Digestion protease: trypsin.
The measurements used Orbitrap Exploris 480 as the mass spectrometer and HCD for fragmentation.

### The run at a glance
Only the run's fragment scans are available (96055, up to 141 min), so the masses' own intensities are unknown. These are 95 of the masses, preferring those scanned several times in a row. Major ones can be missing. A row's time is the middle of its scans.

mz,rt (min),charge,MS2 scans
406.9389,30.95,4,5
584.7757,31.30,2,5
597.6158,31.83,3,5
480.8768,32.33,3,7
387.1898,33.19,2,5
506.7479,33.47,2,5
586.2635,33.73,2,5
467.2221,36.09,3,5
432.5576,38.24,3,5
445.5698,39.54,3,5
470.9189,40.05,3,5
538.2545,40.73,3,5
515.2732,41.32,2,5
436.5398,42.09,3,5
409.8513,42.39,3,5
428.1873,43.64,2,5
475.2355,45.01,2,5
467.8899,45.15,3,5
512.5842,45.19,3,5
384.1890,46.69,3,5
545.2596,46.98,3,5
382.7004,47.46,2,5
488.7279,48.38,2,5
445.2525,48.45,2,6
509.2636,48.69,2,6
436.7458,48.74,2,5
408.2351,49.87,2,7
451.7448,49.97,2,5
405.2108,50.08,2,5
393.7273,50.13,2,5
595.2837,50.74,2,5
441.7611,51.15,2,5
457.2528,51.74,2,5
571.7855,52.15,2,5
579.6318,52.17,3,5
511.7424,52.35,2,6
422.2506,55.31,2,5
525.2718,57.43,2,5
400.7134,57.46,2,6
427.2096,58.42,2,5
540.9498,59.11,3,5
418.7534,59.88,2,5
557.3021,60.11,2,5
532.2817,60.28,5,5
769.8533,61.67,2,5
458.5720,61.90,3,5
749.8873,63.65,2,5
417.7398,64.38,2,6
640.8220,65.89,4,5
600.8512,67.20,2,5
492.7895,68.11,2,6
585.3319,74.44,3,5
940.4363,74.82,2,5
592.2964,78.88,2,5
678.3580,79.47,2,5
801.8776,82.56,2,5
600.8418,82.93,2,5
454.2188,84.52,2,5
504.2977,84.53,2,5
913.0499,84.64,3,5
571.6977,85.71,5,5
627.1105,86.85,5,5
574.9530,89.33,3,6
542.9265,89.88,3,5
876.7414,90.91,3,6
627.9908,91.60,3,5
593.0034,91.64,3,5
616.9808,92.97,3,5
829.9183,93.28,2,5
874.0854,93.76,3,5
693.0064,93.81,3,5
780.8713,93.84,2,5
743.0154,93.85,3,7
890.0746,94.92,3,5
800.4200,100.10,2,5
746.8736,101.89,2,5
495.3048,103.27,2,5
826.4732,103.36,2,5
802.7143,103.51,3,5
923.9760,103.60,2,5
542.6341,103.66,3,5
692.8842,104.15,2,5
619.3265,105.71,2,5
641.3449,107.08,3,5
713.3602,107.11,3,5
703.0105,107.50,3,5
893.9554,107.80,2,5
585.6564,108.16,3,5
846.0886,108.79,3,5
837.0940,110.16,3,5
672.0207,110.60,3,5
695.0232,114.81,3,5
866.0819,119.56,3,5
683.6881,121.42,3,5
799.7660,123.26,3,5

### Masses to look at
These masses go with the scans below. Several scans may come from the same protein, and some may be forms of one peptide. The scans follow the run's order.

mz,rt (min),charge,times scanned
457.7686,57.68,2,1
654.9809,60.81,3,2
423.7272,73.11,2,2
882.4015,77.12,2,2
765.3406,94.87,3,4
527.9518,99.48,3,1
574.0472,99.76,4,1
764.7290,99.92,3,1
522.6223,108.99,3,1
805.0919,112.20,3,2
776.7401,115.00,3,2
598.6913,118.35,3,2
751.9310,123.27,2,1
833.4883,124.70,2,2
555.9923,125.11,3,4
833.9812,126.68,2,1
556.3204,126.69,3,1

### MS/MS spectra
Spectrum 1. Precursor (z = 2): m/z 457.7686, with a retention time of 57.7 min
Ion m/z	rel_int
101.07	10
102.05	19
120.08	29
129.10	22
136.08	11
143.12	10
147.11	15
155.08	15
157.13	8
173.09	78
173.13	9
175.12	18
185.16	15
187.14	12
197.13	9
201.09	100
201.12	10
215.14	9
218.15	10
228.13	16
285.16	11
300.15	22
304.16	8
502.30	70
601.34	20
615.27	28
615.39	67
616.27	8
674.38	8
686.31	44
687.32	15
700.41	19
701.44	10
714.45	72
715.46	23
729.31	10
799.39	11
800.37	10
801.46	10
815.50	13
Fragment ions:
* 201.09 = b2
* 173.09 = a2
* 714.45 = y7
* 502.30 = y5
* 615.39 = y6
* 300.15 = b3
* 129.10 = y1-H2O
* 102.05 = imm(E)
* 228.13 = int. NL
* 147.11 = y1
* 285.16 = int. LGN
* 201.12 = y2-NH3
* 218.15 = y2
Putative IDs: {"AEVLGNLAK": "high"}
From: Inositol-1-monophosphatase (RL2620, Q1MG15, Rhizobium johnstonii)

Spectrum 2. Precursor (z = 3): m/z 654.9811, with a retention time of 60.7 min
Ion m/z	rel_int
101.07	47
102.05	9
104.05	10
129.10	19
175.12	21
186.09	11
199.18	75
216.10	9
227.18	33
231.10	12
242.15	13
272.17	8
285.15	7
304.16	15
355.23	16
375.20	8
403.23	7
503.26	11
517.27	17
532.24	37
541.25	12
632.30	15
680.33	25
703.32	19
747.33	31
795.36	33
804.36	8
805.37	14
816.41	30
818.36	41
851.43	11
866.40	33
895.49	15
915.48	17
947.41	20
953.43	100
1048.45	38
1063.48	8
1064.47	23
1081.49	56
Fragment ions:
* 101.07 = imm(Q)
* 818.36 = y7
* 1048.45 = y9
* 747.33 = y6
* 816.41 = b8
* 175.12 = y1
* 947.41 = y8
* 703.32 = b7
* 915.48 = b9
* 304.16 = y2
* 632.30 = y5
* 503.26 = y4
* 102.05 = imm(E)
* 375.20 = y3
Putative IDs: {"AKSEATDLVTEADEQAER": "high"}
From: Inositol-1-monophosphatase (RL2620, Q1MG15, Rhizobium johnstonii)
Likely co-fragmented peptide: LLQSADYNVER, charge 2, m/z 654.33; its peaks: b2 227.18, b3 355.23, y4 517.27, y5 680.33, y6 795.36, y7 866.40, y8 953.43, y9 1081.49

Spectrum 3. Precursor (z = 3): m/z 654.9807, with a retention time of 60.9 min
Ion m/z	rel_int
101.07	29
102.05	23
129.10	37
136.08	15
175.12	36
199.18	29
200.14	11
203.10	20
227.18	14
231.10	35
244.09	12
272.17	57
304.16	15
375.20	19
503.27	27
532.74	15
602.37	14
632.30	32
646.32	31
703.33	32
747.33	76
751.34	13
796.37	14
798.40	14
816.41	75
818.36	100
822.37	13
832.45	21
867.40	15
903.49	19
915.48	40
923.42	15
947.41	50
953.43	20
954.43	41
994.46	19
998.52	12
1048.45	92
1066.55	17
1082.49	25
Same precursor as scan 2 and at about the same time. Recurring here: scan 2's y1, y2, y3, y5, y6, y7, y8 and y9.
Fragment ions:
* 818.36 = y7
* 1048.45 = y9
* 747.33 = y6
* 816.41 = b8
* 947.41 = y8
* 915.48 = b9
* 175.12 = y1
* 231.10 = int. TE
* 703.33 = b7
* 632.30 = y5
* 101.07 = imm(Q)
* 102.05 = imm(E)
* 203.10 = int. TE-CO
* 375.20 = y3
* 304.16 = y2
* 798.40 = b8-H2O
* 998.52 = b10-H2O
* 200.14 = b2
Putative IDs: {"AKSEATDLVTEADEQAER": "high"}
From: Inositol-1-monophosphatase (RL2620, Q1MG15, Rhizobium johnstonii)

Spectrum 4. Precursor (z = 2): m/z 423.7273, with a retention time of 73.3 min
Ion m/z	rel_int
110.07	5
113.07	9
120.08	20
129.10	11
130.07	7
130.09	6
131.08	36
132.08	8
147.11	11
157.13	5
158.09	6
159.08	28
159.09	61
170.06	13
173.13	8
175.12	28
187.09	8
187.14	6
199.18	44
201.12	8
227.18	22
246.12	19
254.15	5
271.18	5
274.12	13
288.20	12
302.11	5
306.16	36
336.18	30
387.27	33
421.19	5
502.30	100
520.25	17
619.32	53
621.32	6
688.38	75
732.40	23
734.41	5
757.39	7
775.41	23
Fragment ions:
* 502.30 = y4
* 688.38 = y5
* 159.09 = imm(W)
* 131.08 = a2
* 387.27 = y3
* 336.18 = y5-NH3++
* 159.08 = b2
* 175.12 = y1
* 775.41 = y6
* 246.12 = int. SW-CO
* 274.12 = int. SW
* 288.20 = y2
* 158.09 = y1-NH3
* 271.18 = y2-NH3
* 302.11 = int. WD
Putative IDs: {"ASWDVLR": "high"}
From: Inositol-1-monophosphatase (RL2620, Q1MG15, Rhizobium johnstonii)
Likely co-fragmented peptide: ILVVDMR, charge 2, m/z 423.25; its peaks: b2 227.18, y2 306.16, y3 421.19, y4 520.25, y5 619.32, y6 732.40

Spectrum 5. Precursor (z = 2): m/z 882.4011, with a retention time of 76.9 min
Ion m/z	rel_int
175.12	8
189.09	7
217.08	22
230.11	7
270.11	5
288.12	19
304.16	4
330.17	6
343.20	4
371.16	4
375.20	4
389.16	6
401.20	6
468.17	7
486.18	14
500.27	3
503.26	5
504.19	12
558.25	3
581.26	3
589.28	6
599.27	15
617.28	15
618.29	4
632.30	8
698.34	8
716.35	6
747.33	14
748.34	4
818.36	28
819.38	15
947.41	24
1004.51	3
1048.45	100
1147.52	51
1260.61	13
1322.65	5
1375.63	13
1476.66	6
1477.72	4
Relative to scan 3, this peptide measures about 199.13 Da lighter. Recurring here: that scan's y1, y2, y3, y5, y6, y7, y8 and y9. Shifted by that mass: scan 3's b7 to 504.19 (b5 here), b8 to 617.28 (b6 here), b9 to 716.35 (b7 here).
Fragment ions:
* 1048.45 = y9
* 1147.52 = y10
* 818.36 = y7
* 947.41 = y8
* 217.08 = b2
* 288.12 = b3
* 599.27 = b6-H2O
* 617.28 = b6
* 486.18 = b5-H2O
* 747.33 = y6
* 1260.61 = y11
* 1375.63 = y12
* 504.19 = b5
* 632.30 = y5
* 698.34 = b7-H2O
* 175.12 = y1
* 189.09 = a2
* 716.35 = b7
* 389.16 = b4
* 330.17 = int. TDL
* 589.28 = a6
* 503.26 = y4
* 270.11 = b3-H2O
* 371.16 = b4-H2O
* 375.20 = y3
* 304.16 = y2
Putative IDs: {"SEATDLVTEADEQAER": "high"}
From: Inositol-1-monophosphatase (RL2620, Q1MG15, Rhizobium johnstonii)

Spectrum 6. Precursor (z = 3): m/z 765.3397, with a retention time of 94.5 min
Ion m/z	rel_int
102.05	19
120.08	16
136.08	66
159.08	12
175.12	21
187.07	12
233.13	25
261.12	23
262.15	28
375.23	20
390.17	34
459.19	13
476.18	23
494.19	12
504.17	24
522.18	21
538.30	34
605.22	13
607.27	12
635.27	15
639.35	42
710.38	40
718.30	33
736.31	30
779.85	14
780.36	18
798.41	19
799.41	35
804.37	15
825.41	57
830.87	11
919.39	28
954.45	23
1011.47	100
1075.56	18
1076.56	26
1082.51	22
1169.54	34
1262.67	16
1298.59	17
Fragment ions:
* 1011.47 = y9
* 136.08 = imm(Y)
* 825.41 = y7
* 639.35 = y5
* 710.38 = y6
* 390.17 = int. PYE
* 1169.54 = y11
* 538.30 = y4
* 718.30 = b7-H2O
* 736.31 = b7
* 262.15 = y2
* 233.13 = int. PY-CO
* 504.17 = b5-H2O
* 261.12 = int. PY
* 954.45 = y8
* 1082.51 = y10
* 522.18 = b5
* 175.12 = y1
* 375.23 = y3
* 102.05 = a1
* 780.36 = y14++ M+1
* 1298.59 = y12
* 635.27 = b6
* 779.85 = y14++
* 494.19 = a5
* 607.27 = a6
* 187.07 = int. GE
* 159.08 = int. SA
Putative IDs: {"EDGGYITPYESAGEDATYISR": "high"}
From: Aspartate-semialdehyde dehydrogenase (asd, Q1MA42, Rhizobium johnstonii)

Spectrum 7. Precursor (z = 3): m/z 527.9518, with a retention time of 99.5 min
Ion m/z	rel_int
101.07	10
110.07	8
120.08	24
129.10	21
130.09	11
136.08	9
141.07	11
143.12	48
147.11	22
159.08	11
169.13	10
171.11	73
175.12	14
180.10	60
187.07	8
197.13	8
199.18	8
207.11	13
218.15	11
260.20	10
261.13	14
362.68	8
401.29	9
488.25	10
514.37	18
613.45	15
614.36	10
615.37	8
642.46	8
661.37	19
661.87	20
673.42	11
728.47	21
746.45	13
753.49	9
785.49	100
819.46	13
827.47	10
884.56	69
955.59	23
Fragment ions:
* 147.11 = y1
* 129.10 = y1-H2O
* 661.87 = y12++ M+1
* 661.37 = y12++
* 261.13 = b2
* 673.42 = y7
* 130.09 = y1-NH3
* 218.15 = y2
* 110.07 = imm(H)
* 197.13 = b2-CH4SO
Putative IDs: {"LM[+15.9949]PWDHLAGTLIAK": "fairly high"}
From: Inositol-1-monophosphatase (RL2620, Q1MG15, Rhizobium johnstonii)
Likely co-fragmented peptide: VAVGDVLLIR, charge 2, m/z 527.83; its peaks: b2 171.11, y1 175.12, y3 401.29, y4 514.37, y6 728.47, y7 785.49, y8 884.56, y9 955.59

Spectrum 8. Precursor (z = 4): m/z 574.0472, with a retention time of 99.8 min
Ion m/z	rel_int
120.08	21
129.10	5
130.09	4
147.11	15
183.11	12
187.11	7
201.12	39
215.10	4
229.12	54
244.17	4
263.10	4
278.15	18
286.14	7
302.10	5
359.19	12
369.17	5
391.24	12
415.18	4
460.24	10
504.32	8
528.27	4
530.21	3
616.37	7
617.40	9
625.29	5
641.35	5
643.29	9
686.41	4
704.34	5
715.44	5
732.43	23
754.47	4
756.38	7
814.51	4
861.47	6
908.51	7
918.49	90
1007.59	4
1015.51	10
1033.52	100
Fragment ions:
* 120.08 = imm(F)
* 147.11 = y1
* 359.19 = y3
* 460.24 = y4
* 129.10 = y1-H2O
* 263.10 = b2
* 130.09 = y1-NH3
* 686.41 = y6
Putative IDs: {"FDGSPYLPHHLDGGLLITPDK as its M+1 isotope": "fairly high"}
From: Inositol-1-monophosphatase (RL2620, Q1MG15, Rhizobium johnstonii)

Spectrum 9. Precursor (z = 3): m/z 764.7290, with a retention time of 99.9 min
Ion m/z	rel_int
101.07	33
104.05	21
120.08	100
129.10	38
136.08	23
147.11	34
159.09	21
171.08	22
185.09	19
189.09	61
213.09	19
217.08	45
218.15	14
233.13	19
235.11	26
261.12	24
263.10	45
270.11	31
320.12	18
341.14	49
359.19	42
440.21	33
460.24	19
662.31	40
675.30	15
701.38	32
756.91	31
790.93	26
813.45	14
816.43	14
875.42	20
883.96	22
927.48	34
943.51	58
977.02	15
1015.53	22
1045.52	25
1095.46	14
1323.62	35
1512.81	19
Fragment ions:
* 120.08 = imm(F)
* 943.51 = y17++
* 263.10 = b2
* 359.19 = y3
* 129.10 = y1-H2O
* 147.11 = y1
* 756.91 = y14++
* 235.11 = a2
* 136.08 = imm(Y)
* 1512.81 = y14
* 460.24 = y4
* 320.12 = b3
* 813.45 = y15++
Putative IDs: {"FDGSPYLPHHLDGGLLITPDK": "fairly high"}
From: Inositol-1-monophosphatase (RL2620, Q1MG15, Rhizobium johnstonii)

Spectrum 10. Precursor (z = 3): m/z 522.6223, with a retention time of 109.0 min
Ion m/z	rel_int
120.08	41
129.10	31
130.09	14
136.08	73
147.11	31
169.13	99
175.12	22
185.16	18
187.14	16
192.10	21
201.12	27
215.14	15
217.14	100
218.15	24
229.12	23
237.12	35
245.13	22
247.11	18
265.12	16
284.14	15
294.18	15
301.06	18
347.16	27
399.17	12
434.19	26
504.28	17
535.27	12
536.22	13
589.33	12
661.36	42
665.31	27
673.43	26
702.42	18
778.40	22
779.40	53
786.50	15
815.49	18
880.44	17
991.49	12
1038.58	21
Relative to scan 7, this peptide measures about 15.99 Da lighter. Shared peaks include scan 7's y1, y2, y7 and y12++. Moved by the same mass: that scan's b2 to 245.13.
Fragment ions:
* 217.14 = a2
* 661.36 = y12++
* 147.11 = y1
* 129.10 = y1-H2O
* 201.12 = y2-NH3
* 673.43 = y7
* 218.15 = y2
* 245.13 = b2
* 1038.58 = y10
* 786.50 = y8
* 130.09 = y1-NH3
* 536.22 = int. PWDH
* 399.17 = int. PWD
Putative IDs: {"LMPWDHLAGTLIAK": "fairly high"}
From: Inositol-1-monophosphatase (RL2620, Q1MG15, Rhizobium johnstonii)

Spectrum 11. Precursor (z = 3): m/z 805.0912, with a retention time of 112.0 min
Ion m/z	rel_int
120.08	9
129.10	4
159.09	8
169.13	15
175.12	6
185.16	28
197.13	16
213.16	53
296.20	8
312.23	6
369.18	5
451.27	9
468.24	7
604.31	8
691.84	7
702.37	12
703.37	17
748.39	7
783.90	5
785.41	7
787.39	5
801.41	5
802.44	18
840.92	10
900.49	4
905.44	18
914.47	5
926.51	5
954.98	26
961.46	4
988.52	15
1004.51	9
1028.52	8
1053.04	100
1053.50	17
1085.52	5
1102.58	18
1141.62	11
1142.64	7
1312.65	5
Fragment ions:
* 802.44 = y7
* 703.37 = y6
* 988.52 = y8
* 159.09 = imm(W)
* 604.31 = y5
* 785.41 = b7
* 175.12 = y1
* 1312.65 = b12
* 1085.52 = b10
Putative IDs: {"IREDATVENGLNIWVVSDNLR": "fairly high"}
From: Aspartate-semialdehyde dehydrogenase (asd, Q1MA42, Rhizobium johnstonii)

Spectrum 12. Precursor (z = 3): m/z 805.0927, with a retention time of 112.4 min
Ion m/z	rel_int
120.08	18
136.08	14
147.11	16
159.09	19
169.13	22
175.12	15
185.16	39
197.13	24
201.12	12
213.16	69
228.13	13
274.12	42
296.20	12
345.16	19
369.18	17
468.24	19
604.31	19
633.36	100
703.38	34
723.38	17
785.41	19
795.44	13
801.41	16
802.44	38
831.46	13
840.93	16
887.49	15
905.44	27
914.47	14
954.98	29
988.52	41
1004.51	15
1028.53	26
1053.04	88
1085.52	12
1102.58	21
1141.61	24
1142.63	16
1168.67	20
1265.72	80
The same precursor as scan 11 and at about the same time. Shared peaks include scan 11's b7, b10, y1, y5, y6, y7 and y8.
Fragment ions:
* 988.52 = y8
* 802.44 = y7
* 703.38 = y6
* 159.09 = imm(W)
* 604.31 = y5
* 785.41 = b7
* 175.12 = y1
* 914.47 = b8
* 1085.52 = b10
Putative IDs: {"IREDATVENGLNIWVVSDNLR": "fairly high"}
From: Aspartate-semialdehyde dehydrogenase (asd, Q1MA42, Rhizobium johnstonii)

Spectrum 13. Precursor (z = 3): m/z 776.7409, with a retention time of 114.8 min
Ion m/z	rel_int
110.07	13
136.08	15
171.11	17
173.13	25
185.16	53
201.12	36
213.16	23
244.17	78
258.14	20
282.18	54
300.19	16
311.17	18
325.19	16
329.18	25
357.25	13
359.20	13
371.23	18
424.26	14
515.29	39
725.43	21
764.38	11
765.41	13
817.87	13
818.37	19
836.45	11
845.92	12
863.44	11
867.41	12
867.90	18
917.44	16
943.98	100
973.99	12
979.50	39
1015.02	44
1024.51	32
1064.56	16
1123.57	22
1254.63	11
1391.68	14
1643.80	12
Fragment ions:
* 943.98 = y18++
* 244.17 = y2
* 282.18 = b3-H2O
* 1015.02 = y20++
* 979.50 = y19++
* 201.12 = b2
* 1024.51 = y10
* 173.13 = a2
* 329.18 = int. SVAA
* 1123.57 = y11
* 258.14 = int. SVA
* 371.23 = b4
* 171.11 = int. VA
* 325.19 = int. APVG
* 1064.56 = y21++
* 300.19 = b3
* 136.08 = imm(Y)
* 1391.68 = y13
* 424.26 = b5-H2O
* 110.07 = imm(H)
* 765.41 = y7
* 357.25 = y3
* 845.92 = y16++
* 1254.63 = y12
* 836.45 = y8
Putative IDs: {"LSVAAPVGLEHMVGMASTGYLPK": "high"}
From: Inositol-1-monophosphatase (RL2620, Q1MG15, Rhizobium johnstonii)

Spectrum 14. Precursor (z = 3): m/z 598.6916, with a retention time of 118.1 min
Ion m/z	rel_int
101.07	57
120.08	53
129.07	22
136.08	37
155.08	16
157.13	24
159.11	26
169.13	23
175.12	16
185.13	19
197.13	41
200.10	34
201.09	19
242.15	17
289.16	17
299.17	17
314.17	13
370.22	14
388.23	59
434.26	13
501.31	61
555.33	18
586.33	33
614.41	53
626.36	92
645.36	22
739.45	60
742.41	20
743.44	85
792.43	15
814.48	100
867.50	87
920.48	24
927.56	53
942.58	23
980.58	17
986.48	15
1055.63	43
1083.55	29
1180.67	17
Fragment ions:
* 814.48 = y7
* 626.36 = b7
* 867.50 = b9
* 743.44 = y6
* 501.31 = y4
* 739.45 = b8
* 388.23 = y3
* 101.07 = imm(Q)
* 927.56 = y8
* 120.08 = b3-H2O++
* 614.41 = y5
* 1055.63 = y9
* 200.10 = int. GAA
* 157.13 = int. AL-CO
* 129.07 = int. GA
* 185.13 = int. AL
* 201.09 = int. AE
* 555.33 = b6
* 1180.67 = b12
* 242.15 = int. IQ
* 289.16 = y2
* 299.17 = int. ALN
* 980.58 = b10
* 175.12 = y1
* 370.22 = b8++
* 434.26 = b9++
* 314.17 = int. IAE
Putative IDs: {"KGAALNAIQIAELLVNR": "high"}
From: Aspartate-semialdehyde dehydrogenase (asd, Q1MA42, Rhizobium johnstonii)
Likely co-fragmented peptide: SVAENIVYGAFDVVQGK, charge 3, m/z 599.31; its peaks: y6 645.36, y7 792.43, y9 920.48, y10 1083.55

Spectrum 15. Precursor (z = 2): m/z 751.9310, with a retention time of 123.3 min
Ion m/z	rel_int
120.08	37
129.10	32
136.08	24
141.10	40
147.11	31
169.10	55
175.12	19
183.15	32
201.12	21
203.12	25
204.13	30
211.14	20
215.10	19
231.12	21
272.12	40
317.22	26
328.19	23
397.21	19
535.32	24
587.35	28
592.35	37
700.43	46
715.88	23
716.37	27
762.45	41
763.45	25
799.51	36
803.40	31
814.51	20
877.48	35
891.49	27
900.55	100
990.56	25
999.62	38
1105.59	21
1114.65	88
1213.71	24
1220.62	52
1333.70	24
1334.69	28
Fragment ions:
* 900.55 = y8
* 1114.65 = y10
* 700.43 = y6
* 272.12 = b3-H2O
* 999.62 = y9
* 799.51 = y7
* 803.40 = b8
* 587.35 = y5
* 1213.71 = y11
* 175.12 = y1
Putative IDs: {"TSTVDVTVLADLLR": "fairly high"}
From: Inositol-1-monophosphatase (RL2620, Q1MG15, Rhizobium johnstonii)
Likely co-fragmented peptide: APLDDINDIFAGLK, charge 2, m/z 751.40; its peaks: y1 147.11, b2 169.10, y3 317.22, b4 397.21, y5 535.32, y8 877.48, y9 990.56, y10 1105.59, y11 1220.62, y12 1333.70

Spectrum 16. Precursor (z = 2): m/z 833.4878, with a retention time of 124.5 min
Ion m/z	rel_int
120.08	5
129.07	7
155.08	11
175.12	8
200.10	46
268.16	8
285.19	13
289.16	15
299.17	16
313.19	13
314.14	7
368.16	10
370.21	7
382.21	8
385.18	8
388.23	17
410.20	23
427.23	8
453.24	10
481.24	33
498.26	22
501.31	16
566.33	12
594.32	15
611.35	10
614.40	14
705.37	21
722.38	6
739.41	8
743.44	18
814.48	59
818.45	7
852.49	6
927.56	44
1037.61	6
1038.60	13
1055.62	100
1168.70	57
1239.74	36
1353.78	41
Compared with scan 14, the neutral mass is about 128.09 Da lighter. Shared peaks include scan 14's y2, y3, y4, y5, y6, y7, y8 and y9. Moved by the same mass: scan 14's b6 to 427.23 (b5 here), b7 to 498.26 (b6 here), b8 to 611.35 (b7 here), b9 to 739.41 (b8 here), b10 to 852.49 (b9 here).
Fragment ions:
* 1055.62 = y9
* 814.48 = y7
* 1168.70 = y10
* 200.10 = b3
* 927.56 = y8
* 1353.78 = y12
* 1239.74 = y11
* 481.24 = b6-NH3
* 410.20 = b5-NH3
* 498.26 = b6
* 743.44 = y6
* 388.23 = y3
* 501.31 = y4
* 299.17 = int. ALN
* 289.16 = y2
* 594.32 = b7-NH3
* 614.40 = y5
* 285.19 = a4
* 313.19 = b4
* 1038.60 = y9-NH3
* 611.35 = b7
* 175.12 = y1
* 739.41 = b8
* 427.23 = b5
* 370.21 = int. AALN
* 129.07 = b2
* 722.38 = b8-NH3
* 1037.61 = y9-H2O
* 852.49 = b9
Putative IDs: {"GAALNAIQIAELLVNR": "high"}
From: Aspartate-semialdehyde dehydrogenase (asd, Q1MA42, Rhizobium johnstonii)

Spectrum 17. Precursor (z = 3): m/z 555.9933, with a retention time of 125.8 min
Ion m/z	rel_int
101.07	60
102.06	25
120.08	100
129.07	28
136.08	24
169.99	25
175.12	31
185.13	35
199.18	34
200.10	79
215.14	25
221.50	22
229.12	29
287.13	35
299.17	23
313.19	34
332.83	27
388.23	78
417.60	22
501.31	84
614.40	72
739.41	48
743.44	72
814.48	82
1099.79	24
Same neutral mass as scan 16, in a different charge state. The peaks in common include that scan's b4, b8, y1, y3, y4, y5, y6 and y7.
Fragment ions:
* 501.31 = y4
* 814.48 = y7
* 200.10 = b3
* 388.23 = y3
* 614.40 = y5
* 743.44 = y6
* 101.07 = a2
* 739.41 = b8
* 185.13 = int. AL
* 313.19 = b4
* 175.12 = y1
* 129.07 = b2
* 102.06 = imm(E)
* 299.17 = int. ALN
Putative IDs: {"GAALNAIQIAELLVNR": "high"}
From: Aspartate-semialdehyde dehydrogenase (asd, Q1MA42, Rhizobium johnstonii)

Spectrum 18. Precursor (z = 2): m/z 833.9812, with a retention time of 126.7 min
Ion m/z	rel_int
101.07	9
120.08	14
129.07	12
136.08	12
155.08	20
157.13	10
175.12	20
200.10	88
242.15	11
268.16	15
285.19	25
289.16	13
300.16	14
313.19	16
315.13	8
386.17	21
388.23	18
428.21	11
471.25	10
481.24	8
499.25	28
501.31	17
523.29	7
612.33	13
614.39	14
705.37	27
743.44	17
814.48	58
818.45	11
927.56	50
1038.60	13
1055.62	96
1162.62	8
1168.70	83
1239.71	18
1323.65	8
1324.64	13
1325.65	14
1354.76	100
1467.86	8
Relative to scan 16, the neutral mass is about 0.99 Da heavier. The peaks in common include scan 16's y3, y4, y5, y6, y7, y8, y9 and y10. Shifted by that mass: scan 16's b5 to 428.21, b6 to 499.25, b7 to 612.33, y12 to 1354.76.
Fragment ions:
* 1354.76 = y12
* 1055.62 = y9
* 200.10 = b3
* 1168.70 = y10
* 814.48 = y7
* 927.56 = y8
* 499.25 = b6
* 285.19 = a4
* 175.12 = y1
* 388.23 = y3
* 743.44 = y6
* 501.31 = y4
* 313.19 = b4
* 300.16 = int. ALN[+0.9840]
* 614.39 = y5
* 612.33 = b7
* 289.16 = y2
* 129.07 = b2
* 428.21 = b5
* 242.15 = int. IQ
* 471.25 = a6
* 101.07 = a2
* 481.24 = b6-H2O
Putative IDs: {"GAALN[+0.9840]AIQIAELLVNR": "high"}
From: Aspartate-semialdehyde dehydrogenase (asd, Q1MA42, Rhizobium johnstonii)

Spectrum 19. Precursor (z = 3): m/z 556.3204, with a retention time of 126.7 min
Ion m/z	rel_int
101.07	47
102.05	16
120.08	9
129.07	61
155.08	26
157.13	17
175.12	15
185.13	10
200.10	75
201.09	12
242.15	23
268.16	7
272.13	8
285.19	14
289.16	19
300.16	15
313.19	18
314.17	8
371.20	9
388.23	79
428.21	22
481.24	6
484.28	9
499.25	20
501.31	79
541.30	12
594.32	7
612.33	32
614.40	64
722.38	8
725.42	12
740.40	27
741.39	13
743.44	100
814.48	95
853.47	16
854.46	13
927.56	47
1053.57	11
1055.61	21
Same neutral mass as scan 18, at another charge and at about the same time. The peaks in common include that scan's y2, y3, y4, y5, y6, y7, y8 and y9.
Fragment ions:
* 743.44 = y6
* 814.48 = y7
* 501.31 = y4
* 388.23 = y3
* 200.10 = b3
* 614.40 = y5
* 129.07 = b2
* 101.07 = a2
* 927.56 = y8
* 612.33 = b7
* 740.40 = b8
* 242.15 = int. IQ
* 428.21 = b5
* 1055.61 = y9
* 499.25 = b6
* 289.16 = y2
* 313.19 = b4
* 157.13 = int. AL-CO
* 853.47 = b9
* 102.05 = imm(E)
* 175.12 = y1
* 300.16 = int. ALN[+0.9840]
* 285.19 = a4
* 725.42 = y6-H2O
* 201.09 = int. AE
* 1053.57 = b11
* 185.13 = int. AL
* 484.28 = y4-NH3
* 371.20 = y3-NH3
* 722.38 = b8-H2O
* 314.17 = int. IAE
* 272.13 = y2-NH3
* 594.32 = b7-H2O
* 481.24 = b6-H2O
Putative IDs: {"GAALN[+0.9840]AIQIAELLVNR": "fairly high"}
From: Aspartate-semialdehyde dehydrogenase (asd, Q1MA42, Rhizobium johnstonii)

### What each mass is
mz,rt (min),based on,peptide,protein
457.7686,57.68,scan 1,AEVLGNLAK,Inositol-1-monophosphatase (Q1MG15)
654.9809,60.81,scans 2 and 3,AKSEATDLVTEADEQAER,Inositol-1-monophosphatase (Q1MG15)
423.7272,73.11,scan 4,ASWDVLR,Inositol-1-monophosphatase (Q1MG15)
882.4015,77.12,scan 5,SEATDLVTEADEQAER,Inositol-1-monophosphatase (Q1MG15)
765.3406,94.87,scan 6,EDGGYITPYESAGEDATYISR,asd
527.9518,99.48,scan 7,LM[+15.9949]PWDHLAGTLIAK,Inositol-1-monophosphatase (Q1MG15)
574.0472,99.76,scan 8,FDGSPYLPHHLDGGLLITPDK as its M+1 isotope,Inositol-1-monophosphatase (Q1MG15)
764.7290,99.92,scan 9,FDGSPYLPHHLDGGLLITPDK,Inositol-1-monophosphatase (Q1MG15)
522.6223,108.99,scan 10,LMPWDHLAGTLIAK,Inositol-1-monophosphatase (Q1MG15)
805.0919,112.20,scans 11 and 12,IREDATVENGLNIWVVSDNLR,asd
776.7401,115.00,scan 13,LSVAAPVGLEHMVGMASTGYLPK,Inositol-1-monophosphatase (Q1MG15)
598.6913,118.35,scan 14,KGAALNAIQIAELLVNR,asd
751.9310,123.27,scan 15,TSTVDVTVLADLLR,Inositol-1-monophosphatase (Q1MG15)
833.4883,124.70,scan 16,GAALNAIQIAELLVNR,asd
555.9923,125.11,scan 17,GAALNAIQIAELLVNR,asd
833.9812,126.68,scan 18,GAALN[+0.9840]AIQIAELLVNR,asd
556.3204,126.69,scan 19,GAALN[+0.9840]AIQIAELLVNR,asd

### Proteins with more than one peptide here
- Scans 1, 2, 3, 4, 5, 7, 8, 9, 10, 13 and 15: 8 peptides of Inositol-1-monophosphatase (RL2620, Q1MG15, Rhizobium johnstonii). These scans cover residues 2-15, 36-53, 155-177, 181-189, 219-232 and 241-268 of its 274 residues.
- Scans 6, 11, 12, 14, 16, 17, 18 and 19: 4 peptides of Aspartate-semialdehyde dehydrogenase (asd, Q1MA42, Rhizobium johnstonii). These scans cover residues 276-334 of its 344 residues.